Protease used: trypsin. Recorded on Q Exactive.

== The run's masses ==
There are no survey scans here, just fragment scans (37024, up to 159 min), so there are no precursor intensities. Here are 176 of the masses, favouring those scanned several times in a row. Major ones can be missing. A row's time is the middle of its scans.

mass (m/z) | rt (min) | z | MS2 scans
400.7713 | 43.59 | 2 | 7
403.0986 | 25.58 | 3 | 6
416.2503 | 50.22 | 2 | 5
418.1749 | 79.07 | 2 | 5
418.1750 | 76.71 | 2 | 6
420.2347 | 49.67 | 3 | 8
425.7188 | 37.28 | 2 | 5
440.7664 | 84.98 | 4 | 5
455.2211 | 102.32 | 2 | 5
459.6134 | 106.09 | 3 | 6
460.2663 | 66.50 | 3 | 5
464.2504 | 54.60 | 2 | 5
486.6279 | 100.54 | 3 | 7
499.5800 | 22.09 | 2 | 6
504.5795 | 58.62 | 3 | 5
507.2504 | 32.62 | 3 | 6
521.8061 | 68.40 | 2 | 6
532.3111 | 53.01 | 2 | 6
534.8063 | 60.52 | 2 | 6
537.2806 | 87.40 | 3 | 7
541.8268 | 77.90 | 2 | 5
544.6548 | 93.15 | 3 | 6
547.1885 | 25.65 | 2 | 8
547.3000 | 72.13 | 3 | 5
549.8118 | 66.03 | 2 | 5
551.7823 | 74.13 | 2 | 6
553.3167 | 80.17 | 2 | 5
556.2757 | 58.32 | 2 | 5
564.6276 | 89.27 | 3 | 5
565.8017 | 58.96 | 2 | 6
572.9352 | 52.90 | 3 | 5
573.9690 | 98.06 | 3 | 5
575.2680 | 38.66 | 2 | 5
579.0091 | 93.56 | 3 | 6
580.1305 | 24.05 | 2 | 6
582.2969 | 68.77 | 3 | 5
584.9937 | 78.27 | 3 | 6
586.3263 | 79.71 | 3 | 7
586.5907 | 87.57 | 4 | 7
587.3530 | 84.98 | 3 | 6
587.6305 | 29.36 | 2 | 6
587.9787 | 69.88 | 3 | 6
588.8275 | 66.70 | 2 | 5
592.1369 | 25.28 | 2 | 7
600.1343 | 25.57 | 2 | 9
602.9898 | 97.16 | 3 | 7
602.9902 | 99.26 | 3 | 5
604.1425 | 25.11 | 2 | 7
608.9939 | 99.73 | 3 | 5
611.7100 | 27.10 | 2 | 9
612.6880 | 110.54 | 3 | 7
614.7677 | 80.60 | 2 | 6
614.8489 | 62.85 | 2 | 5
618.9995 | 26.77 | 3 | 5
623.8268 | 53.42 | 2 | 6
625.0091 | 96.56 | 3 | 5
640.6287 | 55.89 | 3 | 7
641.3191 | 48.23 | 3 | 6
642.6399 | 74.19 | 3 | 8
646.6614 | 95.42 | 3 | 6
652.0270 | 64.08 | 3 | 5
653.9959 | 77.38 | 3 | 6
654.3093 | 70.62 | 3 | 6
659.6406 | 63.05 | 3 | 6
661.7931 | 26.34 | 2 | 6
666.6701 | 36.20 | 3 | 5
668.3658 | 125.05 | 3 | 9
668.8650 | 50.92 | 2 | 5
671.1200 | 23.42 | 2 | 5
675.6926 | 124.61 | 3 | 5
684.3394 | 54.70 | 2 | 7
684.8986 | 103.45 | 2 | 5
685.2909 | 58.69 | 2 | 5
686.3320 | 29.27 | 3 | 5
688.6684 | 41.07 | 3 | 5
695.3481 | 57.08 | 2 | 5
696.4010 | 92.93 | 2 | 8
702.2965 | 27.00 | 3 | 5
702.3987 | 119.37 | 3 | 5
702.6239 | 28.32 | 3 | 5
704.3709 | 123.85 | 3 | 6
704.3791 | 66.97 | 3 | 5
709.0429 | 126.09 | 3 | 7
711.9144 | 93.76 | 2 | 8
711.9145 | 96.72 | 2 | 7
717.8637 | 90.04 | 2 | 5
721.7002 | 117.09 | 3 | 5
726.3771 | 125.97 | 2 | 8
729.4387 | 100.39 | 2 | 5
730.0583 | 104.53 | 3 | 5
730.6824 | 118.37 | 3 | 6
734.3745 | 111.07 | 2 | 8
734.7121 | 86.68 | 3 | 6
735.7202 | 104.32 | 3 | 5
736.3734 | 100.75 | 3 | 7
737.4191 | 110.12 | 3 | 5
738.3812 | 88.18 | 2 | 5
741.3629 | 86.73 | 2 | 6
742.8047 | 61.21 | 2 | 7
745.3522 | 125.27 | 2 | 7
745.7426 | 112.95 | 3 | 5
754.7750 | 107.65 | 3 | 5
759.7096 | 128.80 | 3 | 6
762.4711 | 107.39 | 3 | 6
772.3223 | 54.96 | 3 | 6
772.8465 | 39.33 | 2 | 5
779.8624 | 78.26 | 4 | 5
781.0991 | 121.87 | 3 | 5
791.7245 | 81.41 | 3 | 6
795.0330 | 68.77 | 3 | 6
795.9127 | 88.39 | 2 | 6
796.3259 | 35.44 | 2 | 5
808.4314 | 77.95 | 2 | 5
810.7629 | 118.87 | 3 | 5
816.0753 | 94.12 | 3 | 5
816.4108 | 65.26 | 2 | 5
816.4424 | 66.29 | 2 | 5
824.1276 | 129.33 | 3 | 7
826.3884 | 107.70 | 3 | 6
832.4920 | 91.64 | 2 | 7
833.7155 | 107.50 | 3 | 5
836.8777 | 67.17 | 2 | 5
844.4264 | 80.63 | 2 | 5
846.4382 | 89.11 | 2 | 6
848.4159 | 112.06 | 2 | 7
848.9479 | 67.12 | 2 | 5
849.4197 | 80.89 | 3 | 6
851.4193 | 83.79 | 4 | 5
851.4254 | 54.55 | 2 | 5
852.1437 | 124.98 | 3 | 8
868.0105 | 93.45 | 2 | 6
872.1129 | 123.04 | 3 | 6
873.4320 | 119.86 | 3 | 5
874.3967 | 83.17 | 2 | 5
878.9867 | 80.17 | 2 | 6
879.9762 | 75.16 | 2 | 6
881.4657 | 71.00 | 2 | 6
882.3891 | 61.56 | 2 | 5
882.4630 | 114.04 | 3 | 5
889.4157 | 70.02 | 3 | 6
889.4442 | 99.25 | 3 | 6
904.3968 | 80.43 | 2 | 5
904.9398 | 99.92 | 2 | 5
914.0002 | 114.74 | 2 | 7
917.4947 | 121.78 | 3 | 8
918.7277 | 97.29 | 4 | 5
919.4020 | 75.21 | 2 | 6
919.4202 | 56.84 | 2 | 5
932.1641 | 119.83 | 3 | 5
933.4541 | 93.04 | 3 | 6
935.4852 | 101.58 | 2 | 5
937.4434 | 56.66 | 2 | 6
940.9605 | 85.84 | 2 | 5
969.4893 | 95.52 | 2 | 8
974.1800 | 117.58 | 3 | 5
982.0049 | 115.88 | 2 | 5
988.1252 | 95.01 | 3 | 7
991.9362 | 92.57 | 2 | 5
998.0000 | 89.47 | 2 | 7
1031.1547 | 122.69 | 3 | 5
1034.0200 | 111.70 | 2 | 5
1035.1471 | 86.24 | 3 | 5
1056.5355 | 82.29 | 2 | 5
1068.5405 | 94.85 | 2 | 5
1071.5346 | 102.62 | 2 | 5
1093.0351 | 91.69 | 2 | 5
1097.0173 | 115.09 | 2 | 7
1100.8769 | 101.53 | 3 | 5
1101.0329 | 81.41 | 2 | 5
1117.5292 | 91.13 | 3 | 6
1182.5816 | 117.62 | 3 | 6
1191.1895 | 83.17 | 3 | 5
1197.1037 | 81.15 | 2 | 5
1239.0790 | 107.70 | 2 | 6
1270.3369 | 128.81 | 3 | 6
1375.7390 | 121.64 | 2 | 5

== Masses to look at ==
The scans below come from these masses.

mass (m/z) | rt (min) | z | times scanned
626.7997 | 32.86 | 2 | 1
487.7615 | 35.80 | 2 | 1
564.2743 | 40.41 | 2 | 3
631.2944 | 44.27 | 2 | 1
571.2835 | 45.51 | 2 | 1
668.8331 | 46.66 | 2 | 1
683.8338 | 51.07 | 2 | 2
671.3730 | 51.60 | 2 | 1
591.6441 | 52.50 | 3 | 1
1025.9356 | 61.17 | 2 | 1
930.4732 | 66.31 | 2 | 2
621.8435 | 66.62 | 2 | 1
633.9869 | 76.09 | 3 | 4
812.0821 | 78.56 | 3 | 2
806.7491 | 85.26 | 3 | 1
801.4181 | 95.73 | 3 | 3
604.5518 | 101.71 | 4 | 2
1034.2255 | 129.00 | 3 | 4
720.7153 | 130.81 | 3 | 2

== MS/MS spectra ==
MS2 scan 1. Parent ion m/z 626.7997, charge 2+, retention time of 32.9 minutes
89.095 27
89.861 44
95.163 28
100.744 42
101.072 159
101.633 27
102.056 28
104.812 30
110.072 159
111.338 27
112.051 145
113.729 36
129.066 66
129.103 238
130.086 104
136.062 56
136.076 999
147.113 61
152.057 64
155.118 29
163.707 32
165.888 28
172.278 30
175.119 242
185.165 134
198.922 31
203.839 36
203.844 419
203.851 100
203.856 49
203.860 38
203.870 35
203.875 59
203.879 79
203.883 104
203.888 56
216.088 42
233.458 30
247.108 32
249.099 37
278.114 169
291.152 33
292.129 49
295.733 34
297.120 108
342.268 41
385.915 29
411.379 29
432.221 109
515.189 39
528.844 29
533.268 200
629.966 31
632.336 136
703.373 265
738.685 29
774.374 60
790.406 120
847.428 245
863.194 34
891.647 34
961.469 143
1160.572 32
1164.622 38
Rank 1: GAYNGSAVTGAER (confidence 0.99)
Peak assignments:
89.095 27 ?
89.861 44 ?
95.163 28 ?
100.744 42 ?
101.072 159 a2
101.633 27 ?
102.056 28 Imm-E
104.812 30 ?
110.072 159 ?
111.338 27 ?
112.051 145 ?
113.729 36 ?
129.066 66 b2
129.103 238 ?
130.086 104 ?
136.062 56 ?
136.076 999 Imm-Y
147.113 61 ?
152.057 64 ?
155.118 29 ?
163.707 32 ?
165.888 28 ?
172.278 30 ?
175.119 242 y1
185.165 134 ?
198.922 31 ?
203.839 36 ?
203.844 419 ?
203.851 100 ?
203.856 49 ?
203.860 38 ?
203.870 35 ?
203.875 59 ?
203.879 79 ?
203.883 104 ?
203.888 56 ?
216.088 42 ?
233.458 30 ?
247.108 32 ?
249.099 37 ?
278.114 169 internal YN
291.152 33 ?
292.129 49 b3
295.733 34 ?
297.120 108 ?
342.268 41 ?
385.915 29 ?
411.379 29 ?
432.221 109 y4
515.189 39 ?
528.844 29 ?
533.268 200 y5
629.966 31 ?
632.336 136 y6
703.373 265 y7
738.685 29 ?
774.374 60 ?
790.406 120 y8
847.428 245 y9
863.194 34 ?
891.647 34 ?
961.469 143 y10
1160.572 32 ?
1164.622 38 ?

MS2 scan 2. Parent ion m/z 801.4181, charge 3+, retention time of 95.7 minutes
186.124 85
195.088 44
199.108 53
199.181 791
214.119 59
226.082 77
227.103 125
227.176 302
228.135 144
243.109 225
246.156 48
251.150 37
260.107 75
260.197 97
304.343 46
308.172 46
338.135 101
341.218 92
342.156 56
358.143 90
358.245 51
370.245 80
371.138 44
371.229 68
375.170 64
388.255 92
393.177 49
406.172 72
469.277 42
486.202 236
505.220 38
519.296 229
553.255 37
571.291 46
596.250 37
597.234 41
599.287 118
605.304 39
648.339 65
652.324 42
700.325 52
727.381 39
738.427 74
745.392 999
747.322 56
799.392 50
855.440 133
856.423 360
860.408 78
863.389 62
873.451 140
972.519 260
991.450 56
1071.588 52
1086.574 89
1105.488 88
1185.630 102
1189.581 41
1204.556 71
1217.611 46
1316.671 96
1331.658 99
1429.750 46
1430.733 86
Rank 1: LLNQYFGHLMNVVQPEMQLK (confidence 0.99)
Peak assignments:
186.124 85 internal NV-CO
195.088 44 internal GH
199.108 53 internal PE-CO
199.181 791 a2
214.119 59 internal NV
226.082 77 ?
227.103 125 internal PE
227.176 302 b2
228.135 144 internal LN
243.109 225 internal NQ
246.156 48 ?
251.150 37 internal HL
260.107 75 internal MQ
260.197 97 y2
304.343 46 ?
308.172 46 internal GHL
338.135 101 ?
341.218 92 b3
342.156 56 internal FGH
358.143 90 internal PEM
358.245 51 ?
370.245 80 y3-H2O
371.138 44 ?
371.229 68 y3-NH3
375.170 64 ?
388.255 92 y3
393.177 49 ?
406.172 72 internal NQY
469.277 42 b4
486.202 236 internal QPEM
505.220 38 internal YFGH
519.296 229 y4
553.255 37 ?
571.291 46 ?
596.250 37 ?
597.234 41 ?
599.287 118 internal PEMQL
605.304 39 ?
648.339 65 y5
652.324 42 ?
700.325 52 ?
727.381 39 y6-H2O
738.427 74 ?
745.392 999 y6
747.322 56 ?
799.392 50 ?
855.440 133 y7-H2O
856.423 360 y7-NH3
860.408 78 ?
863.389 62 ?
873.451 140 y7
972.519 260 y8
991.450 56 ?
1071.588 52 y9
1086.574 89 b9
1105.488 88 ?
1185.630 102 y10
1189.581 41 ?
1204.556 71 ?
1217.611 46 b10
1316.671 96 y11
1331.658 99 b11
1429.750 46 y12
1430.733 86 b12

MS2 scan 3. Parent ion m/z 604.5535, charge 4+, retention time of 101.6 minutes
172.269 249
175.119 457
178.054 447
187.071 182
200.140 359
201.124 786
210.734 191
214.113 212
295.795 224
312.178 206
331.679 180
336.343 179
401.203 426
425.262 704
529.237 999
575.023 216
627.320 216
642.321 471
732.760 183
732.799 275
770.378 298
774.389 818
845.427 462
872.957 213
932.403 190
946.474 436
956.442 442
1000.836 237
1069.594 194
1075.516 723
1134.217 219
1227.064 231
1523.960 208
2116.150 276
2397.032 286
Rank 1: ERDQLQADLTAVETAFSDLHR (confidence 0.99)
Peak assignments:
172.269 249 ?
175.119 457 y1
178.054 447 ?
187.071 182 internal AD
200.140 359 ?
201.124 786 ?
210.734 191 ?
214.113 212 ?
295.795 224 ?
312.178 206 y2
331.679 180 ?
336.343 179 ?
401.203 426 internal ADLT
425.262 704 y3
529.237 999 b4
575.023 216 ?
627.320 216 y5
642.321 471 b5
732.760 183 ?
732.799 275 ?
770.378 298 b6
774.389 818 y6
845.427 462 y7
872.957 213 ?
932.403 190 ?
946.474 436 y8
956.442 442 b8
1000.836 237 ?
1069.594 194 ?
1075.516 723 y9
1134.217 219 ?
1227.064 231 ?
1523.960 208 ?
2116.150 276 ?
2397.032 286 ?

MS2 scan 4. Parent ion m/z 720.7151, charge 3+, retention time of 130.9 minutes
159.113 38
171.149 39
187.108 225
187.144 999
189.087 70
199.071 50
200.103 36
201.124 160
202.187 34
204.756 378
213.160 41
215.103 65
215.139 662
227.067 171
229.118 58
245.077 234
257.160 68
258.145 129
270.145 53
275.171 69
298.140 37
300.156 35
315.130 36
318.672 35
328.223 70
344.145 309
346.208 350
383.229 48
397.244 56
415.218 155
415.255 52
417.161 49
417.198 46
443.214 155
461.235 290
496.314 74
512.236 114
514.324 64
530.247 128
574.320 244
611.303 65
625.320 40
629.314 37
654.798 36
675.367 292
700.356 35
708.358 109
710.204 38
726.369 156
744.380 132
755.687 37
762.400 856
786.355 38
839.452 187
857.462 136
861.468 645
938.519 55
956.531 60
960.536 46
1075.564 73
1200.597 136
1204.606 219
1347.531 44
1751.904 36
Rank 1: TLLSVDDLVEDVVSTLDAQK (confidence 0.99)
Peak assignments:
159.113 38 internal SV-CO
171.149 39 ?
187.108 225 internal SV
187.144 999 a2
189.087 70 internal ST
199.071 50 ?
200.103 36 internal AQ
201.124 160 internal LS
202.187 34 ?
204.756 378 ?
213.160 41 internal LV
215.103 65 internal VD
215.139 662 b2
227.067 171 internal ED-H2O
229.118 58 internal DL
245.077 234 internal ED
257.160 68 y2-H2O
258.145 129 y2-NH3
270.145 53 ?
275.171 69 y2
298.140 37 ?
300.156 35 internal LDA
315.130 36 internal DAQ
318.672 35 ?
328.223 70 b3
344.145 309 internal DDL
346.208 350 y3
383.229 48 ?
397.244 56 b4-H2O
415.218 155 internal LSVD
415.255 52 b4
417.161 49 internal SVDD
417.198 46 internal STLD
443.214 155 internal VDDL
461.235 290 y4
496.314 74 b5-H2O
512.236 114 ?
514.324 64 b5
530.247 128 ?
574.320 244 y5
611.303 65 ?
625.320 40 ?
629.314 37 ?
654.798 36 ?
675.367 292 y6
700.356 35 ?
708.358 109 ?
710.204 38 ?
726.369 156 b7-H2O
744.380 132 b7
755.687 37 ?
762.400 856 y7
786.355 38 ?
839.452 187 b8-H2O
857.462 136 b8
861.468 645 y8
938.519 55 b9-H2O
956.531 60 b9
960.536 46 y9
1075.564 73 y10
1200.597 136 b11
1204.606 219 y11
1347.531 44 ?
1751.904 36 ?

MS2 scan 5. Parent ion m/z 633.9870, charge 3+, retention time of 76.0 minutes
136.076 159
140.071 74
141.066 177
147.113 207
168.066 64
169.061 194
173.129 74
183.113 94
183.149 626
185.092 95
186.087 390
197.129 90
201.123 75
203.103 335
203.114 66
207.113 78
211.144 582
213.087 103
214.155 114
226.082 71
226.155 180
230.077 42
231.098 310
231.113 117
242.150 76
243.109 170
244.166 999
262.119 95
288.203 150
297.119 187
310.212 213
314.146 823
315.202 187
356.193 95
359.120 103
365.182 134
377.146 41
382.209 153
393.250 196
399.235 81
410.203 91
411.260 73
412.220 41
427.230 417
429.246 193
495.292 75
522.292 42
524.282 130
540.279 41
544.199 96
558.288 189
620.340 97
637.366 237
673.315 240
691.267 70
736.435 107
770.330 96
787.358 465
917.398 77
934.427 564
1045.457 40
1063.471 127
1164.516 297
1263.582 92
Rank 1: ANQLPLVTEFNDENAPK (confidence 0.99)
Peak assignments:
136.076 159 ?
140.071 74 ?
141.066 177 ?
147.113 207 y1
168.066 64 ?
169.061 194 b2-NH3
173.129 74 internal VT-CO
183.113 94 internal VT-H2O
183.149 626 internal LP-CO
185.092 95 ?
186.087 390 b2
197.129 90 ?
201.123 75 internal VT
203.103 335 internal TE-CO
203.114 66 ?
207.113 78 ?
211.144 582 internal LP
213.087 103 internal TE-H2O
214.155 114 internal QL-CO
226.082 71 ?
226.155 180 y2-H2O
230.077 42 internal ND
231.098 310 internal TE
231.113 117 ?
242.150 76 internal QL
243.109 170 internal NQ
244.166 999 y2
262.119 95 internal FN
288.203 150 ?
297.119 187 b3-NH3
310.212 213 internal PLV
314.146 823 b3
315.202 187 y3
356.193 95 internal NQL
359.120 103 internal NDE
365.182 134 ?
377.146 41 internal FND
382.209 153 ?
393.250 196 ?
399.235 81 a4
410.203 91 b4-NH3
411.260 73 internal PLVT
412.220 41 y4-NH3
427.230 417 b4
429.246 193 y4
495.292 75 ?
522.292 42 ?
524.282 130 b5
540.279 41 y5-H2O
544.199 96 ?
558.288 189 y5
620.340 97 b6-NH3
637.366 237 b6
673.315 240 y6
691.267 70 ?
736.435 107 b7
770.330 96 y7-NH3
787.358 465 y7
917.398 77 y8-NH3
934.427 564 y8
1045.457 40 y9-H2O
1063.471 127 y9
1164.516 297 y10
1263.582 92 y11

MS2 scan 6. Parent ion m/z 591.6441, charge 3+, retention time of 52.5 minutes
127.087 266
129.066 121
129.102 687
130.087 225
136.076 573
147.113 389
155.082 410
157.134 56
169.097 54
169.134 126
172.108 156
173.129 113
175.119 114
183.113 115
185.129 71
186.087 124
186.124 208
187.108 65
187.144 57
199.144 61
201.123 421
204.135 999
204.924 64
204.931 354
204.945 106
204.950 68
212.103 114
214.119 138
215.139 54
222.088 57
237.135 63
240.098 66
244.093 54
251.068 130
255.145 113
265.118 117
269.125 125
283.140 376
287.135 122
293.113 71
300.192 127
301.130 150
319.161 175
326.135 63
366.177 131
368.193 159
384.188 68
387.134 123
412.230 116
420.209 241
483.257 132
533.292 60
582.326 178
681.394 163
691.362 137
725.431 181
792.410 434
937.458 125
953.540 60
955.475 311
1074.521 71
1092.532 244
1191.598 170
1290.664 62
Rank 1: PGQTVVVHYTGTLTDGK (confidence 0.99)
Peak assignments:
127.087 266 a2
129.066 121 ?
129.102 687 y1-H2O
130.087 225 y1-NH3
136.076 573 Imm-Y
147.113 389 y1
155.082 410 b2
157.134 56 ?
169.097 54 ?
169.134 126 ?
172.108 156 ?
173.129 113 internal TV-CO
175.119 114 ?
183.113 115 internal TV-H2O
185.129 71 ?
186.087 124 internal GQ
186.124 208 y2-H2O
187.108 65 y2-NH3
187.144 57 internal TL-CO
199.144 61 internal VV
201.123 421 internal TV
204.135 999 y2
204.924 64 ?
204.931 354 ?
204.945 106 ?
204.950 68 ?
212.103 114 ?
214.119 138 ?
215.139 54 internal TL
222.088 57 ?
237.135 63 internal VH
240.098 66 ?
244.093 54 ?
251.068 130 ?
255.145 113 a3
265.118 117 internal YT
269.125 125 internal GQT-H2O
283.140 376 b3
287.135 122 internal GQT
293.113 71 ?
300.192 127 internal TVV
301.130 150 internal HY
319.161 175 y3
326.135 63 ?
366.177 131 b4-H2O
368.193 159 ?
384.188 68 b4
387.134 123 ?
412.230 116 ?
420.209 241 y4
483.257 132 b5
533.292 60 y5
582.326 178 b6
681.394 163 b7
691.362 137 y7
725.431 181 ?
792.410 434 y8
937.458 125 y9-H2O
953.540 60 ?
955.475 311 y9
1074.521 71 y10-H2O
1092.532 244 y10
1191.598 170 y11
1290.664 62 y12

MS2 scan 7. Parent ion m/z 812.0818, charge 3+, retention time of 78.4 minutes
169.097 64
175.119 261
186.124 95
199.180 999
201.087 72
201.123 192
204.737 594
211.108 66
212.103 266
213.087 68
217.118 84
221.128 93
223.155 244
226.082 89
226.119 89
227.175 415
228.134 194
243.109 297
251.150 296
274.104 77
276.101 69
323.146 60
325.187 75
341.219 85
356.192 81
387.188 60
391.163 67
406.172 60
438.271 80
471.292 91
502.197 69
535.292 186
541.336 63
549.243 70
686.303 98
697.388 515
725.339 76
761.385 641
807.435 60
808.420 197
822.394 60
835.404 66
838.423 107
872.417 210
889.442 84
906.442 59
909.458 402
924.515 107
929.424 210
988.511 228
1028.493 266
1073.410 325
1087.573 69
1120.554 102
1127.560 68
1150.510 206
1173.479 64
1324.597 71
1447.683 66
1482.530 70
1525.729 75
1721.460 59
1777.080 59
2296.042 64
Rank 1: LLNQYFGHLM[Oxidation]NVVQPEM[Oxidation]QLK (confidence 0.90)
Peak assignments:
169.097 64 ?
175.119 261 ?
186.124 95 ?
199.180 999 a2
201.087 72 ?
201.123 192 ?
204.737 594 ?
211.108 66 ?
212.103 266 ?
213.087 68 ?
217.118 84 ?
221.128 93 ?
223.155 244 ?
226.082 89 ?
226.119 89 ?
227.175 415 b2
228.134 194 ?
243.109 297 ?
251.150 296 ?
274.104 77 ?
276.101 69 ?
323.146 60 ?
325.187 75 internal VQP
341.219 85 b3
356.192 81 internal LNQ
387.188 60 ?
391.163 67 ?
406.172 60 internal NQY
438.271 80 ?
471.292 91 y4-CH4SO
502.197 69 internal QPEM[Oxidation]
535.292 186 y4
541.336 63 ?
549.243 70 ?
686.303 98 ?
697.388 515 y6-CH4SO
725.339 76 ?
761.385 641 y6
807.435 60 ?
808.420 197 ?
822.394 60 ?
835.404 66 ?
838.423 107 ?
872.417 210 y7-NH3
889.442 84 y7
906.442 59 ?
909.458 402 ?
924.515 107 y8-CH4SO
929.424 210 ?
988.511 228 y8
1028.493 266 ?
1073.410 325 ?
1087.573 69 y9
1120.554 102 ?
1127.560 68 ?
1150.510 206 ?
1173.479 64 ?
1324.597 71 ?
1447.683 66 ?
1482.530 70 ?
1525.729 75 ?
1721.460 59 ?
1777.080 59 ?
2296.042 64 ?

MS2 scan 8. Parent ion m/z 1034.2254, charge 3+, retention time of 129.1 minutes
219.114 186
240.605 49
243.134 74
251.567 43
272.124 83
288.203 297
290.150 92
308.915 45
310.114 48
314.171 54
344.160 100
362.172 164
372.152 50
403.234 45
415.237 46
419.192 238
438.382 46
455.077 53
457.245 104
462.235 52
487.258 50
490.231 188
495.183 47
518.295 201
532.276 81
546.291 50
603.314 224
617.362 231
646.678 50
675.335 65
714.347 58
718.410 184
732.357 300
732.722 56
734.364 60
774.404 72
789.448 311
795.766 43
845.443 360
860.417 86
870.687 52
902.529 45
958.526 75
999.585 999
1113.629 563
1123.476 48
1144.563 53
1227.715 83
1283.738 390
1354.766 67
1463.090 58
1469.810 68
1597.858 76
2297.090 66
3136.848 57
Rank 1: AFAEALEIIPYTLAENAGLNPIATVTELR (confidence 0.99)
Peak assignments:
219.114 186 b2
240.605 49 ?
243.134 74 internal LE
251.567 43 ?
272.124 83 internal AEA
288.203 297 y2
290.150 92 b3
308.915 45 ?
310.114 48 ?
314.171 54 internal EAL
344.160 100 internal PYT-H2O
362.172 164 internal PYT
372.152 50 internal ENAG
403.234 45 ?
415.237 46 ?
419.192 238 b4
438.382 46 ?
455.077 53 ?
457.245 104 ?
462.235 52 a5
487.258 50 ?
490.231 188 b5
495.183 47 ?
518.295 201 y4
532.276 81 ?
546.291 50 internal PYTLA
603.314 224 b6
617.362 231 y5
646.678 50 ?
675.335 65 internal PYTLAE
714.347 58 b7-H2O
718.410 184 y6
732.357 300 b7
732.722 56 ?
734.364 60 ?
774.404 72 ?
789.448 311 y7
795.766 43 ?
845.443 360 b8
860.417 86 ?
870.687 52 ?
902.529 45 y8
958.526 75 b9
999.585 999 y9
1113.629 563 y10
1123.476 48 ?
1144.563 53 ?
1227.715 83 ?
1283.738 390 y12
1354.766 67 y13
1463.090 58 ?
1469.810 68 ?
1597.858 76 y15
2297.090 66 ?
3136.848 57 ?

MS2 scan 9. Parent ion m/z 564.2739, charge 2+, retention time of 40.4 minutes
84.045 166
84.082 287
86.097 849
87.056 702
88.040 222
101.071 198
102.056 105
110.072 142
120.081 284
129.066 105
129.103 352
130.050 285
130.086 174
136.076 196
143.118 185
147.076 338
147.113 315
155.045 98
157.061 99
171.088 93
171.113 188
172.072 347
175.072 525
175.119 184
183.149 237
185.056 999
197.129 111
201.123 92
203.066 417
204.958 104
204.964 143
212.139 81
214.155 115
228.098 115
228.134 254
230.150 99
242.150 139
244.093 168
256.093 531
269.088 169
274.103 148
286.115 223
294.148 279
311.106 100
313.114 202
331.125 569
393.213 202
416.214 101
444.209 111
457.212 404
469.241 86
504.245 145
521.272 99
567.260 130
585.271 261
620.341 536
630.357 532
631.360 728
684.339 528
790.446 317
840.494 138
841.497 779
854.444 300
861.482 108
Rank 1: DSAGIVQYM[Oxidation]K (confidence 0.99)
Peak assignments:
84.045 166 Imm-Q-NH3
84.082 287 Imm-K-NH3
86.097 849 Imm-L/I
87.056 702 ?
88.040 222 a1
101.071 198 Imm-Q
102.056 105 ?
110.072 142 ?
120.081 284 ?
129.066 105 internal AG
129.103 352 y1-H2O
130.050 285 ?
130.086 174 y1-NH3
136.076 196 Imm-Y
143.118 185 internal GI-CO
147.076 338 ?
147.113 315 y1
155.045 98 ?
157.061 99 ?
171.088 93 ?
171.113 188 internal GI
172.072 347 ?
175.072 525 a2
175.119 184 ?
183.149 237 ?
185.056 999 b2-H2O
197.129 111 ?
201.123 92 ?
203.066 417 b2
204.958 104 ?
204.964 143 ?
212.139 81 ?
214.155 115 ?
228.098 115 ?
228.134 254 internal VQ
230.150 99 y2-CH4SO
242.150 139 internal AGI
244.093 168 ?
256.093 531 b3-H2O
269.088 169 ?
274.103 148 b3
286.115 223 ?
294.148 279 y2
311.106 100 internal YM[Oxidation]
313.114 202 b4-H2O
331.125 569 b4
393.213 202 y3-CH4SO
416.214 101 a5
444.209 111 b5
457.212 404 y3
469.241 86 ?
504.245 145 ?
521.272 99 y4-CH4SO
567.260 130 y4-H2O
585.271 261 y4
620.341 536 y5-CH4SO
630.357 532 ?
631.360 728 ?
684.339 528 y5
790.446 317 y7-CH4SO
840.494 138 ?
841.497 779 ?
854.444 300 y7
861.482 108 y8-CH4SO

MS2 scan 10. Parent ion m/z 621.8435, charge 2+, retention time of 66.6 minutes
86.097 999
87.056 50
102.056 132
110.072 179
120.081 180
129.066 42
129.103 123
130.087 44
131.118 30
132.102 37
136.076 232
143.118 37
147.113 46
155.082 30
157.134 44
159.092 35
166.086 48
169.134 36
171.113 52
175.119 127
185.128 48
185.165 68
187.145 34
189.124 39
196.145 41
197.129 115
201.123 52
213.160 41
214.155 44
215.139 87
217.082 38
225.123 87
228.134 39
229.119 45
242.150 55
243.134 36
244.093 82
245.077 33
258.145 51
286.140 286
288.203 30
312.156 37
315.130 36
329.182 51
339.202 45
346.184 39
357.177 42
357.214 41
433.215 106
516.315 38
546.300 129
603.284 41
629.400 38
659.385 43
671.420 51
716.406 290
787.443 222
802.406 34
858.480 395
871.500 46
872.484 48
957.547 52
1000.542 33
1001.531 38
Rank 1: GDLVAAGILSGNR (confidence 0.99)
Peak assignments:
86.097 999 Imm-L/I
87.056 50 Imm-N
102.056 132 ?
110.072 179 ?
120.081 180 ?
129.066 42 internal AG
129.103 123 ?
130.087 44 ?
131.118 30 ?
132.102 37 ?
136.076 232 ?
143.118 37 internal VA-CO
147.113 46 ?
155.082 30 ?
157.134 44 ?
159.092 35 ?
166.086 48 ?
169.134 36 ?
171.113 52 internal VA
175.119 127 y1
185.128 48 ?
185.165 68 internal LV-CO
187.145 34 ?
189.124 39 ?
196.145 41 ?
197.129 115 ?
201.123 52 internal LS
213.160 41 internal LV
214.155 44 ?
215.139 87 ?
217.082 38 ?
225.123 87 ?
228.134 39 ?
229.119 45 internal DL
242.150 55 internal VAA
243.134 36 ?
244.093 82 ?
245.077 33 ?
258.145 51 a3
286.140 286 b3
288.203 30 ?
312.156 37 ?
315.130 36 ?
329.182 51 ?
339.202 45 ?
346.184 39 y3
357.177 42 ?
357.214 41 ?
433.215 106 y4
516.315 38 ?
546.300 129 y5
603.284 41 ?
629.400 38 ?
659.385 43 y6
671.420 51 ?
716.406 290 y7
787.443 222 y8
802.406 34 ?
858.480 395 y9
871.500 46 ?
872.484 48 ?
957.547 52 y10
1000.542 33 ?
1001.531 38 ?

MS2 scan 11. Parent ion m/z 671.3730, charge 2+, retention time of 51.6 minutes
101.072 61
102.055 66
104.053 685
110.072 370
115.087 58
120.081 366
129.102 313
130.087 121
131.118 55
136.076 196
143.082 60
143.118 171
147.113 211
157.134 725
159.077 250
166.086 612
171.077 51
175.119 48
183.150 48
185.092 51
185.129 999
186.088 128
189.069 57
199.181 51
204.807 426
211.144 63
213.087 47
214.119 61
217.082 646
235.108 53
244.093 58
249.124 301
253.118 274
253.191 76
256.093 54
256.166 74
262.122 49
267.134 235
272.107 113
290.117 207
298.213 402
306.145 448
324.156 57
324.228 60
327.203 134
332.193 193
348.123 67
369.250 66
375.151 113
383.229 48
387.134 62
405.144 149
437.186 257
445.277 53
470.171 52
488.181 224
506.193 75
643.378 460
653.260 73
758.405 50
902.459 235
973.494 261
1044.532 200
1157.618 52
Rank 1: ALLAAGSDPTIANK (confidence 0.99)
Peak assignments:
101.072 61 ?
102.055 66 ?
104.053 685 ?
110.072 370 ?
115.087 58 ?
120.081 366 ?
129.102 313 y1-H2O
130.087 121 y1-NH3
131.118 55 ?
136.076 196 ?
143.082 60 ?
143.118 171 ?
147.113 211 y1
157.134 725 a2
159.077 250 ?
166.086 612 ?
171.077 51 ?
175.119 48 ?
183.150 48 ?
185.092 51 ?
185.129 999 b2
186.088 128 ?
189.069 57 ?
199.181 51 ?
204.807 426 ?
211.144 63 ?
213.087 47 ?
214.119 61 ?
217.082 646 ?
235.108 53 ?
244.093 58 ?
249.124 301 ?
253.118 274 ?
253.191 76 ?
256.093 54 ?
256.166 74 internal LAA
262.122 49 ?
267.134 235 ?
272.107 113 ?
290.117 207 ?
298.213 402 b3
306.145 448 ?
324.156 57 ?
324.228 60 ?
327.203 134 ?
332.193 193 y3
348.123 67 ?
369.250 66 b4
375.151 113 ?
383.229 48 internal PTIA
387.134 62 ?
405.144 149 ?
437.186 257 ?
445.277 53 y4
470.171 52 ?
488.181 224 ?
506.193 75 ?
643.378 460 y6
653.260 73 ?
758.405 50 y7
902.459 235 y9
973.494 261 y10
1044.532 200 y11
1157.618 52 y12

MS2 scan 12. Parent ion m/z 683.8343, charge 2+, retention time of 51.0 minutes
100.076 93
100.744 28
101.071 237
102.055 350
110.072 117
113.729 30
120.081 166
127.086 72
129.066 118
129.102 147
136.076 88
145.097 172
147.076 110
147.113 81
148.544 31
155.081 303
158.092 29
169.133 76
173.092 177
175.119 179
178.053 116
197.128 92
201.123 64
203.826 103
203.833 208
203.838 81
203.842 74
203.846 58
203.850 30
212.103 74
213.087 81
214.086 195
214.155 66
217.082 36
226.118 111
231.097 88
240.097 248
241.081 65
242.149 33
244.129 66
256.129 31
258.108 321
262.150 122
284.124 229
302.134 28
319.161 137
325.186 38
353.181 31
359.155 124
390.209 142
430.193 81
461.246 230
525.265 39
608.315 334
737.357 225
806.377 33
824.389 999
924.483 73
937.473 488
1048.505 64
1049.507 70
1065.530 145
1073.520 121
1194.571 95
Rank 1: ATEQLSEFAQSR (confidence 0.99)
Peak assignments:
100.076 93 ?
100.744 28 ?
101.071 237 Imm-Q
102.055 350 Imm-E
110.072 117 ?
113.729 30 ?
120.081 166 Imm-F
127.086 72 ?
129.066 118 ?
129.102 147 ?
136.076 88 ?
145.097 172 a2
147.076 110 ?
147.113 81 ?
148.544 31 ?
155.081 303 b2-H2O
158.092 29 y1-NH3
169.133 76 ?
173.092 177 b2
175.119 179 y1
178.053 116 ?
197.128 92 ?
201.123 64 internal LS
203.826 103 ?
203.833 208 ?
203.838 81 ?
203.842 74 ?
203.846 58 ?
203.850 30 ?
212.103 74 ?
213.087 81 internal TE-H2O
214.086 195 ?
214.155 66 internal QL-CO
217.082 36 internal SE
226.118 111 ?
231.097 88 internal TE
240.097 248 internal EQ-H2O
241.081 65 ?
242.149 33 internal QL
244.129 66 ?
256.129 31 ?
258.108 321 internal EQ
262.150 122 y2
284.124 229 b3-H2O
302.134 28 b3
319.161 137 ?
325.186 38 ?
353.181 31 ?
359.155 124 internal TEQ
390.209 142 y3
430.193 81 b4
461.246 230 y4
525.265 39 b5-H2O
608.315 334 y5
737.357 225 y6
806.377 33 y7-H2O
824.389 999 y7
924.483 73 ?
937.473 488 y8
1048.505 64 y9-NH3
1049.507 70 y9-NH3 iso1
1065.530 145 y9
1073.520 121 ?
1194.571 95 y10

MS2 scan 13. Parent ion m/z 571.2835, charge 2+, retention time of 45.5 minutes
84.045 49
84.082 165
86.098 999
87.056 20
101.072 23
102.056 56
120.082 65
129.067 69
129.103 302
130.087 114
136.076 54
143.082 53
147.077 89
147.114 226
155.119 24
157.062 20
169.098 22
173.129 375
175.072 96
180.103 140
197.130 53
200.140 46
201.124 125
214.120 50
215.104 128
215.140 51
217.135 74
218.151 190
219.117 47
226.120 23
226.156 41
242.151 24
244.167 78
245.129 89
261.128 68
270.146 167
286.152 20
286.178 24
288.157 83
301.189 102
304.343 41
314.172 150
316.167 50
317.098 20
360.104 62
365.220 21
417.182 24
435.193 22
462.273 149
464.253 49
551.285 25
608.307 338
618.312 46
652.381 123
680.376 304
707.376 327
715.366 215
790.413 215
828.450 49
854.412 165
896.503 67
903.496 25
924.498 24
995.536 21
Rank 1: SSIM[Oxidation]VGSYGPK (confidence 0.99)
Peak assignments:
84.045 49 ?
84.082 165 Imm-K-NH3
86.098 999 Imm-L/I
87.056 20 ?
101.072 23 ?
102.056 56 ?
120.082 65 ?
129.067 69 ?
129.103 302 y1-H2O
130.087 114 y1-NH3
136.076 54 Imm-Y
143.082 53 ?
147.077 89 a2
147.114 226 y1
155.119 24 ?
157.062 20 b2-H2O
169.098 22 ?
173.129 375 internal SI-CO
175.072 96 b2
180.103 140 ?
197.130 53 ?
200.140 46 ?
201.124 125 internal SI
214.120 50 ?
215.104 128 ?
215.140 51 ?
217.135 74 ?
218.151 190 ?
219.117 47 ?
226.120 23 ?
226.156 41 y2-H2O
242.151 24 ?
244.167 78 y2
245.129 89 ?
261.128 68 internal IM[Oxidation]
270.146 167 b3-H2O
286.152 20 ?
286.178 24 ?
288.157 83 b3
301.189 102 y3
304.343 41 ?
314.172 150 ?
316.167 50 ?
317.098 20 ?
360.104 62 ?
365.220 21 ?
417.182 24 b4-H2O
435.193 22 b4
462.273 149 ?
464.253 49 y4
551.285 25 y5
608.307 338 y6
618.312 46 ?
652.381 123 ?
680.376 304 ?
707.376 327 y7
715.366 215 ?
790.413 215 y8-CH4SO
828.450 49 ?
854.412 165 y8
896.503 67 ?
903.496 25 y9-CH4SO
924.498 24 ?
995.536 21 ?

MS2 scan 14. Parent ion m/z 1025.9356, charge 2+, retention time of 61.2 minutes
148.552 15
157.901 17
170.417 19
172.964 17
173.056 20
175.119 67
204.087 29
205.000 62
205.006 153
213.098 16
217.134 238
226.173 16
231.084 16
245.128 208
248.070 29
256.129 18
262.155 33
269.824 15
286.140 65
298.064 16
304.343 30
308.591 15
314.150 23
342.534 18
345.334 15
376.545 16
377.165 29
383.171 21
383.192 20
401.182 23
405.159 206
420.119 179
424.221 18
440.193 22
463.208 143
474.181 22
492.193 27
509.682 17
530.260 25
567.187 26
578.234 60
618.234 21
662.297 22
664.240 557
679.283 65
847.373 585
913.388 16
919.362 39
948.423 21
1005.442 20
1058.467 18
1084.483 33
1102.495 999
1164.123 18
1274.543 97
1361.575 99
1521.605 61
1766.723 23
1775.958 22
Rank 1: DGLPFC[Carbamidomethyl]SGDPGTPATDC[Carbamidomethyl]QR (confidence 0.99)
Peak assignments:
148.552 15 ?
157.901 17 ?
170.417 19 ?
172.964 17 ?
173.056 20 b2
175.119 67 y1
204.087 29 ?
205.000 62 ?
205.006 153 ?
213.098 16 ?
217.134 238 internal PF-CO
226.173 16 ?
231.084 16 ?
245.128 208 internal PF
248.070 29 internal C[Carbamidomethyl]S
256.129 18 internal PGT
262.155 33 ?
269.824 15 ?
286.140 65 b3
298.064 16 ?
304.343 30 ?
308.591 15 ?
314.150 23 ?
342.534 18 ?
345.334 15 ?
376.545 16 ?
377.165 29 ?
383.171 21 ?
383.192 20 b4
401.182 23 ?
405.159 206 internal PFC[Carbamidomethyl]
420.119 179 internal C[Carbamidomethyl]SGD
424.221 18 internal PGTPA
440.193 22 ?
463.208 143 y3
474.181 22 ?
492.193 27 internal PFC[Carbamidomethyl]S
509.682 17 ?
530.260 25 b5
567.187 26 ?
578.234 60 y4
618.234 21 ?
662.297 22 ?
664.240 557 internal PFC[Carbamidomethyl]SGD
679.283 65 y5
847.373 585 y7
913.388 16 ?
919.362 39 ?
948.423 21 y8
1005.442 20 y9
1058.467 18 ?
1084.483 33 y10-H2O
1102.495 999 y10
1164.123 18 ?
1274.543 97 y12
1361.575 99 y13
1521.605 61 y14
1766.723 23 ?
1775.958 22 ?

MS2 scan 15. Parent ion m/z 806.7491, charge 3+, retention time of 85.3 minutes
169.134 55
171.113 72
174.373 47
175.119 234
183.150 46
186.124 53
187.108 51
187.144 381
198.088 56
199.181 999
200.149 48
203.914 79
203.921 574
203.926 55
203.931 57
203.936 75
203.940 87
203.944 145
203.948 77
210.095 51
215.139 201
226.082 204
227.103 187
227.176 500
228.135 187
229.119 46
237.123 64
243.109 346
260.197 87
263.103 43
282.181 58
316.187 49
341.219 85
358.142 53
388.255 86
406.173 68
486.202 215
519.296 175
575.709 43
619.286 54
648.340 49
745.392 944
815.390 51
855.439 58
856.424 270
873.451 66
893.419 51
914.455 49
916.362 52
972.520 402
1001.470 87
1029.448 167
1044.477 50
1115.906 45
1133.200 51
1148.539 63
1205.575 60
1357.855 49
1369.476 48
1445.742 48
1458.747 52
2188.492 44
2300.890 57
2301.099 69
Compared with scan 7, the neutral mass is about 16.00 Da lighter. Recurring here: that scan's b2 and b3. Moved by the same mass: scan 7's y4 to 519.296, y6 to 745.392, y7 to 873.451, y8 to 972.520.
Rank 1: LLNQYFGHLM[Oxidation]NVVQPEMQLK (confidence 0.99)
Peak assignments:
169.134 55 ?
171.113 72 ?
174.373 47 ?
175.119 234 ?
183.150 46 ?
186.124 53 ?
187.108 51 ?
187.144 381 ?
198.088 56 ?
199.181 999 a2
200.149 48 ?
203.914 79 ?
203.921 574 ?
203.926 55 ?
203.931 57 ?
203.936 75 ?
203.940 87 ?
203.944 145 ?
203.948 77 ?
210.095 51 ?
215.139 201 ?
226.082 204 ?
227.103 187 internal PE
227.176 500 b2
228.135 187 internal LN
229.119 46 ?
237.123 64 ?
243.109 346 internal NQ
260.197 87 y2
263.103 43 ?
282.181 58 ?
316.187 49 ?
341.219 85 b3
358.142 53 internal PEM
388.255 86 y3
406.173 68 internal NQY
486.202 215 internal QPEM
519.296 175 y4
575.709 43 ?
619.286 54 ?
648.340 49 y5
745.392 944 y6
815.390 51 ?
855.439 58 y7-H2O
856.424 270 y7-NH3
873.451 66 y7
893.419 51 ?
914.455 49 ?
916.362 52 ?
972.520 402 y8
1001.470 87 ?
1029.448 167 ?
1044.477 50 ?
1115.906 45 ?
1133.200 51 ?
1148.539 63 ?
1205.575 60 ?
1357.855 49 ?
1369.476 48 ?
1445.742 48 y12
1458.747 52 ?
2188.492 44 ?
2300.890 57 ?
2301.099 69 ?
Another precursor seems to contribute: QMHGDSPYLIMFGPDIC[Carbamidomethyl]GPGTK (3+), giving y6 619.286, b8 916.362, y10 1001.470, b9 1029.448, y11 1148.539

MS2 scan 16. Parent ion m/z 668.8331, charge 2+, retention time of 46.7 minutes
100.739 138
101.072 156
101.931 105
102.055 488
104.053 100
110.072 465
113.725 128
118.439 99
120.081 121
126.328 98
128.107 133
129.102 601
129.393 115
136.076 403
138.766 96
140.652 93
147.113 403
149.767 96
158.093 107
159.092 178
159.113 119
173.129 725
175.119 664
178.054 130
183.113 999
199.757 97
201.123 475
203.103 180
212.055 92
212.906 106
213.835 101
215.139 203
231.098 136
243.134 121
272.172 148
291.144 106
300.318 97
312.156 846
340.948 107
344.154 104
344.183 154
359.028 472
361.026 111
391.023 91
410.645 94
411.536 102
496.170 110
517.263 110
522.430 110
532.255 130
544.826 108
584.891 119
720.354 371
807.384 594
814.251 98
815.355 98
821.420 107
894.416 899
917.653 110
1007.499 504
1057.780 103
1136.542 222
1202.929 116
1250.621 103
Rank 1: VTELSSSLSEER (confidence 0.99)
Peak assignments:
100.739 138 ?
101.072 156 ?
101.931 105 ?
102.055 488 Imm-E
104.053 100 ?
110.072 465 ?
113.725 128 ?
118.439 99 ?
120.081 121 ?
126.328 98 ?
128.107 133 ?
129.102 601 ?
129.393 115 ?
136.076 403 ?
138.766 96 ?
140.652 93 ?
147.113 403 ?
149.767 96 ?
158.093 107 y1-NH3
159.092 178 ?
159.113 119 ?
173.129 725 a2
175.119 664 y1
178.054 130 ?
183.113 999 b2-H2O
199.757 97 ?
201.123 475 b2
203.103 180 internal TE-CO
212.055 92 ?
212.906 106 ?
213.835 101 ?
215.139 203 internal EL-CO
231.098 136 internal TE
243.134 121 internal EL
272.172 148 ?
291.144 106 ?
300.318 97 ?
312.156 846 b3-H2O
340.948 107 ?
344.154 104 ?
344.183 154 internal TEL
359.028 472 ?
361.026 111 ?
391.023 91 ?
410.645 94 ?
411.536 102 ?
496.170 110 ?
517.263 110 ?
522.430 110 ?
532.255 130 ?
544.826 108 ?
584.891 119 ?
720.354 371 y6
807.384 594 y7
814.251 98 ?
815.355 98 ?
821.420 107 ?
894.416 899 y8
917.653 110 ?
1007.499 504 y9
1057.780 103 ?
1136.542 222 y10
1202.929 116 ?
1250.621 103 ?

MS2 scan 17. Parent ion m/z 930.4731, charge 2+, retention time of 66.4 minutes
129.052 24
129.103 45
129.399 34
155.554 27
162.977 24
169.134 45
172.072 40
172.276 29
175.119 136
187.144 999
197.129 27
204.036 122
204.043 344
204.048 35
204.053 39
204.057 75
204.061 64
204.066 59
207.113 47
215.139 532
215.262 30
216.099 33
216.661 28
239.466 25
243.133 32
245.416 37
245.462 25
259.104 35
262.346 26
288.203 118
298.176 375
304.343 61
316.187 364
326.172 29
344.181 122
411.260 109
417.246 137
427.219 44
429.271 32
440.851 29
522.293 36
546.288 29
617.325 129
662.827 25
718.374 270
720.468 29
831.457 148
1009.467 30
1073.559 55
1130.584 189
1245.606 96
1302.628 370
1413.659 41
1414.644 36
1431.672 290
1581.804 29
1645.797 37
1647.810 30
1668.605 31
Rank 1: TITIEGDGNQLTAEELR (confidence 0.99)
Peak assignments:
129.052 24 ?
129.103 45 ?
129.399 34 ?
155.554 27 ?
162.977 24 ?
169.134 45 ?
172.072 40 internal GN
172.276 29 ?
175.119 136 y1
187.144 999 a2
197.129 27 b2-H2O
204.036 122 ?
204.043 344 ?
204.048 35 ?
204.053 39 ?
204.057 75 ?
204.061 64 ?
204.066 59 ?
207.113 47 ?
215.139 532 b2
215.262 30 ?
216.099 33 ?
216.661 28 ?
239.466 25 ?
243.133 32 internal IE
245.416 37 ?
245.462 25 ?
259.104 35 ?
262.346 26 ?
288.203 118 y2
298.176 375 b3-H2O
304.343 61 ?
316.187 364 b3
326.172 29 internal TIE-H2O
344.181 122 internal TIE
411.260 109 b4-H2O
417.246 137 y3
427.219 44 ?
429.271 32 b4
440.851 29 ?
522.293 36 ?
546.288 29 y4
617.325 129 y5
662.827 25 ?
718.374 270 y6
720.468 29 ?
831.457 148 y7
1009.467 30 ?
1073.559 55 y9
1130.584 189 y10
1245.606 96 y11
1302.628 370 y12
1413.659 41 y13-H2O
1414.644 36 y13-NH3
1431.672 290 y13
1581.804 29 ?
1645.797 37 y15
1647.810 30 ?
1668.605 31 ?

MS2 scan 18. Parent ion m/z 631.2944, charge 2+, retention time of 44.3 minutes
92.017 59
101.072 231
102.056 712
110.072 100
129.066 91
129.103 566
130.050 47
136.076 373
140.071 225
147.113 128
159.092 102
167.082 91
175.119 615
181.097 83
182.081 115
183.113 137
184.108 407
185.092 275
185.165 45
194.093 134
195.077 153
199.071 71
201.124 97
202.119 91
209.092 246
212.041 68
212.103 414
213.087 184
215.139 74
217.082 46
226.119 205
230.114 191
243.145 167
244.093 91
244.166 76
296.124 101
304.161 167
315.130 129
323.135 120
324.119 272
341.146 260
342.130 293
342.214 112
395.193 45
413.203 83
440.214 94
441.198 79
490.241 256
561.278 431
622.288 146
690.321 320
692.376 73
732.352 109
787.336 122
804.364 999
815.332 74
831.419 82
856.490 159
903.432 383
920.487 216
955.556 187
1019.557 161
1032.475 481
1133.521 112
Rank 1: QTEVNEAWER (confidence 0.99)
Peak assignments:
92.017 59 ?
101.072 231 a1
102.056 712 Imm-E
110.072 100 ?
129.066 91 ?
129.103 566 ?
130.050 47 ?
136.076 373 ?
140.071 225 ?
147.113 128 ?
159.092 102 Imm-W
167.082 91 ?
175.119 615 y1
181.097 83 ?
182.081 115 ?
183.113 137 ?
184.108 407 ?
185.092 275 ?
185.165 45 ?
194.093 134 ?
195.077 153 ?
199.071 71 ?
201.124 97 ?
202.119 91 a2
209.092 246 ?
212.041 68 ?
212.103 414 b2-H2O
213.087 184 b2-NH3
215.139 74 ?
217.082 46 ?
226.119 205 ?
230.114 191 b2
243.145 167 ?
244.093 91 internal NE
244.166 76 ?
296.124 101 ?
304.161 167 y2
315.130 129 internal NEA
323.135 120 ?
324.119 272 ?
341.146 260 b3-H2O
342.130 293 b3-NH3
342.214 112 ?
395.193 45 ?
413.203 83 ?
440.214 94 b4-H2O
441.198 79 b4-NH3
490.241 256 y3
561.278 431 y4
622.288 146 p-H2O²⁺
690.321 320 y5
692.376 73 ?
732.352 109 ?
787.336 122 y6-NH3
804.364 999 y6
815.332 74 ?
831.419 82 ?
856.490 159 ?
903.432 383 y7
920.487 216 ?
955.556 187 ?
1019.557 161 ?
1032.475 481 y8
1133.521 112 y9

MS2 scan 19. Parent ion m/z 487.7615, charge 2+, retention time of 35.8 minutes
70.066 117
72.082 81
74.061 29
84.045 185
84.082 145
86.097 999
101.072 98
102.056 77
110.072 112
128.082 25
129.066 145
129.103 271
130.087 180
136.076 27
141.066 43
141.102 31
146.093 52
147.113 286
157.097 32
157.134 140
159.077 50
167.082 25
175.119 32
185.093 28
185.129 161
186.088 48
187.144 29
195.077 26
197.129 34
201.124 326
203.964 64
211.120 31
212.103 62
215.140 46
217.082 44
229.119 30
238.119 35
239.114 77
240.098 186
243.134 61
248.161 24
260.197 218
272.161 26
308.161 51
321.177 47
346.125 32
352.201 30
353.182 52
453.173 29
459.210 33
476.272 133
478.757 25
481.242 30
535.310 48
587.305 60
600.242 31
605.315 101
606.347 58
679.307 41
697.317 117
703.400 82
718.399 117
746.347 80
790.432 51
Rank 1: QQLESEIK (confidence 0.99)
Peak assignments:
70.066 117 ?
72.082 81 ?
74.061 29 ?
84.045 185 Imm-E-H2O
84.082 145 Imm-K-NH3
86.097 999 Imm-L/I
101.072 98 a1
102.056 77 Imm-E
110.072 112 ?
128.082 25 ?
129.066 145 ?
129.103 271 y1-H2O
130.087 180 y1-NH3
136.076 27 ?
141.066 43 ?
141.102 31 ?
146.093 52 ?
147.113 286 y1
157.097 32 ?
157.134 140 ?
159.077 50 ?
167.082 25 ?
175.119 32 ?
185.093 28 ?
185.129 161 ?
186.088 48 ?
187.144 29 ?
195.077 26 ?
197.129 34 ?
201.124 326 ?
203.964 64 ?
211.120 31 ?
212.103 62 ?
215.140 46 internal LE-CO
217.082 44 internal ES
229.119 30 ?
238.119 35 ?
239.114 77 b2-H2O
240.098 186 b2-NH3
243.134 61 internal LE
248.161 24 ?
260.197 218 y2
272.161 26 ?
308.161 51 ?
321.177 47 ?
346.125 32 internal ESE
352.201 30 b3-H2O
353.182 52 b3-NH3
453.173 29 ?
459.210 33 internal LESE
476.272 133 y4
478.757 25 p-H2O²⁺
481.242 30 b4-H2O
535.310 48 ?
587.305 60 y5-H2O
600.242 31 ?
605.315 101 y5
606.347 58 ?
679.307 41 ?
697.317 117 b6-H2O
703.400 82 ?
718.399 117 y6
746.347 80 ?
790.432 51 ?

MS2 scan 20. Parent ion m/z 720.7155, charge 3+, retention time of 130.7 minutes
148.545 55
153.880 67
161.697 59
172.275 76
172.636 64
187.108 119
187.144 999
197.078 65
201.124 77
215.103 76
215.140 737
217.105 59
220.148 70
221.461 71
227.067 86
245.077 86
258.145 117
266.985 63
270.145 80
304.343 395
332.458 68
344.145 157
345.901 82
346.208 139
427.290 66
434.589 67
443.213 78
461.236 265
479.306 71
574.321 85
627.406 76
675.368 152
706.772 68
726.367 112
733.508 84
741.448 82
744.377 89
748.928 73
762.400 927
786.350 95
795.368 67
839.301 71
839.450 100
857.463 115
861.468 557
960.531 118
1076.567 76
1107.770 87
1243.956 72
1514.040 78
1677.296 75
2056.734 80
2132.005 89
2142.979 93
The same precursor as scan 4 and at about the same time. Recurring here: scan 4's b8, y3, y4, y5, y6, y7, y8 and y9.
Rank 1: TLLSVDDLVEDVVSTLDAQK (confidence 0.99)
Peak assignments:
148.545 55 ?
153.880 67 ?
161.697 59 ?
172.275 76 ?
172.636 64 ?
187.108 119 internal SV
187.144 999 a2
197.078 65 ?
201.124 77 internal LS
215.103 76 internal VD
215.140 737 b2
217.105 59 ?
220.148 70 ?
221.461 71 ?
227.067 86 internal ED-H2O
245.077 86 internal ED
258.145 117 y2-NH3
266.985 63 ?
270.145 80 ?
304.343 395 ?
332.458 68 ?
344.145 157 internal DDL
345.901 82 ?
346.208 139 y3
427.290 66 ?
434.589 67 ?
443.213 78 internal VDDL
461.236 265 y4
479.306 71 ?
574.321 85 y5
627.406 76 ?
675.368 152 y6
706.772 68 ?
726.367 112 b7-H2O
733.508 84 ?
741.448 82 ?
744.377 89 b7
748.928 73 ?
762.400 927 y7
786.350 95 ?
795.368 67 ?
839.301 71 ?
839.450 100 b8-H2O
857.463 115 b8
861.468 557 y8
960.531 118 y9
1076.567 76 ?
1107.770 87 ?
1243.956 72 ?
1514.040 78 ?
1677.296 75 ?
2056.734 80 ?
2132.005 89 ?
2142.979 93 ?

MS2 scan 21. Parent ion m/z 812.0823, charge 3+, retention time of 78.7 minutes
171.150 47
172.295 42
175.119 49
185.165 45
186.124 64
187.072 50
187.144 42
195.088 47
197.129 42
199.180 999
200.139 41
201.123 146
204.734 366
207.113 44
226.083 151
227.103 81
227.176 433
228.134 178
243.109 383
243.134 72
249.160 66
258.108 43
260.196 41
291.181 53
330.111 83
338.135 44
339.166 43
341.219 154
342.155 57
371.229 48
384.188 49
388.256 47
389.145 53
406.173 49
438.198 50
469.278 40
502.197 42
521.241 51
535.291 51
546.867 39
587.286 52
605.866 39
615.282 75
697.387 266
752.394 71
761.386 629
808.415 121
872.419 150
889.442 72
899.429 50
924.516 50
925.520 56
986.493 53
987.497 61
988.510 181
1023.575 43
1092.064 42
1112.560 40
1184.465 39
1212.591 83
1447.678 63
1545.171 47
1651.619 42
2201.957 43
Same precursor as scan 7 and at about the same time. Shared peaks include scan 7's b2, b3, y4, y6, y7 and y8.
Rank 1: LLNQYFGHLM[Oxidation]NVVQPEM[Oxidation]QLK (confidence 0.90)
Peak assignments:
171.150 47 ?
172.295 42 ?
175.119 49 ?
185.165 45 ?
186.124 64 ?
187.072 50 ?
187.144 42 ?
195.088 47 internal GH
197.129 42 ?
199.180 999 a2
200.139 41 internal LN-CO
201.123 146 ?
204.734 366 ?
207.113 44 ?
226.083 151 ?
227.103 81 internal PE
227.176 433 b2
228.134 178 internal LN
243.109 383 internal NQ
243.134 72 ?
249.160 66 ?
258.108 43 ?
260.196 41 y2
291.181 53 ?
330.111 83 ?
338.135 44 ?
339.166 43 ?
341.219 154 b3
342.155 57 internal FGH
371.229 48 y3-NH3
384.188 49 ?
388.256 47 y3
389.145 53 ?
406.173 49 internal NQY
438.198 50 ?
469.278 40 b4
502.197 42 internal QPEM[Oxidation]
521.241 51 ?
535.291 51 y4
546.867 39 ?
587.286 52 ?
605.866 39 ?
615.282 75 internal PEM[Oxidation]QL
697.387 266 y6-CH4SO
752.394 71 ?
761.386 629 y6
808.415 121 ?
872.419 150 y7-NH3
889.442 72 y7
899.429 50 ?
924.516 50 y8-CH4SO
925.520 56 y8-CH4SO iso1
986.493 53 ?
987.497 61 ?
988.510 181 y8
1023.575 43 ?
1092.064 42 ?
1112.560 40 ?
1184.465 39 ?
1212.591 83 ?
1447.678 63 ?
1545.171 47 ?
1651.619 42 ?
2201.957 43 ?

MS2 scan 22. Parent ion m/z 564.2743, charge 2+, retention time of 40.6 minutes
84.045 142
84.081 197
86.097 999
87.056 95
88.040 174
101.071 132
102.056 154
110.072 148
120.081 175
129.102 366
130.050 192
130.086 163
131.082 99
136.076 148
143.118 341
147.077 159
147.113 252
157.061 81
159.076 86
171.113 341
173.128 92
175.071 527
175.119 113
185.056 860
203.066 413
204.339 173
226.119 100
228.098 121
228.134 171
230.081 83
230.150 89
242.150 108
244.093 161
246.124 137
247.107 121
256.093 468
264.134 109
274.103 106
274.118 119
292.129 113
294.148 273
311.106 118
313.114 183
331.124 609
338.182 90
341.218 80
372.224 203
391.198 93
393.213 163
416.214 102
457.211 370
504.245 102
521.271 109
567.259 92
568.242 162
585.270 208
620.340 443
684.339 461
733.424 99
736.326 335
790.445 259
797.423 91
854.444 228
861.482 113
Same precursor as scan 9 and at about the same time. Recurring here: that scan's b3, b4, y1, y2, y3, y4, y5 and y7.
Rank 1: DSAGIVQYM[Oxidation]K (confidence 0.99)
Peak assignments:
84.045 142 Imm-Q-NH3
84.081 197 Imm-K-NH3
86.097 999 Imm-L/I
87.056 95 ?
88.040 174 a1
101.071 132 Imm-Q
102.056 154 ?
110.072 148 ?
120.081 175 ?
129.102 366 y1-H2O
130.050 192 ?
130.086 163 y1-NH3
131.082 99 internal SA-CO
136.076 148 Imm-Y
143.118 341 internal GI-CO
147.077 159 ?
147.113 252 y1
157.061 81 ?
159.076 86 internal SA
171.113 341 internal GI
173.128 92 ?
175.071 527 a2
175.119 113 ?
185.056 860 b2-H2O
203.066 413 b2
204.339 173 ?
226.119 100 ?
228.098 121 ?
228.134 171 internal VQ
230.081 83 ?
230.150 89 y2-CH4SO
242.150 108 internal AGI
244.093 161 ?
246.124 137 ?
247.107 121 ?
256.093 468 b3-H2O
264.134 109 internal QY-CO
274.103 106 b3
274.118 119 ?
292.129 113 internal QY
294.148 273 y2
311.106 118 internal YM[Oxidation]
313.114 183 b4-H2O
331.124 609 b4
338.182 90 ?
341.218 80 internal IVQ
372.224 203 ?
391.198 93 internal VQY
393.213 163 y3-CH4SO
416.214 102 ?
457.211 370 y3
504.245 102 ?
521.271 109 y4-CH4SO
567.259 92 y4-H2O
568.242 162 y4-NH3
585.270 208 y4
620.340 443 y5-CH4SO
684.339 461 y5
733.424 99 y6-CH4SO
736.326 335 ?
790.445 259 y7-CH4SO
797.423 91 y6
854.444 228 y7
861.482 113 y8-CH4SO

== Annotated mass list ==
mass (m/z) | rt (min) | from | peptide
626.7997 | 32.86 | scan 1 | GAYNGSAVTGAER
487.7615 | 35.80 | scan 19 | QQLESEIK
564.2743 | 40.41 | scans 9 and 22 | DSAGIVQYM[Oxidation]K
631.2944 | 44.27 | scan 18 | QTEVNEAWER
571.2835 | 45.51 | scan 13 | SSIM[Oxidation]VGSYGPK
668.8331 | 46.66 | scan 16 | VTELSSSLSEER
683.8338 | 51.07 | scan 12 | ATEQLSEFAQSR
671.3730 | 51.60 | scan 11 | ALLAAGSDPTIANK
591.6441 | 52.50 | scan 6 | PGQTVVVHYTGTLTDGK
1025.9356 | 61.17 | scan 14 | DGLPFC[Carbamidomethyl]SGDPGTPATDC[Carbamidomethyl]QR
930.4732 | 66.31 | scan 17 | TITIEGDGNQLTAEELR
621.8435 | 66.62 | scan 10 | GDLVAAGILSGNR
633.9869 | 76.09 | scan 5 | ANQLPLVTEFNDENAPK
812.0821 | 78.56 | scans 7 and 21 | LLNQYFGHLM[Oxidation]NVVQPEM[Oxidation]QLK
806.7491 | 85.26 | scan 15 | LLNQYFGHLM[Oxidation]NVVQPEMQLK
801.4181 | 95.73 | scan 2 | LLNQYFGHLMNVVQPEMQLK
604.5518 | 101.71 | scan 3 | ERDQLQADLTAVETAFSDLHR
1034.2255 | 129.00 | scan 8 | AFAEALEIIPYTLAENAGLNPIATVTELR
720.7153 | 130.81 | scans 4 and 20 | TLLSVDDLVEDVVSTLDAQK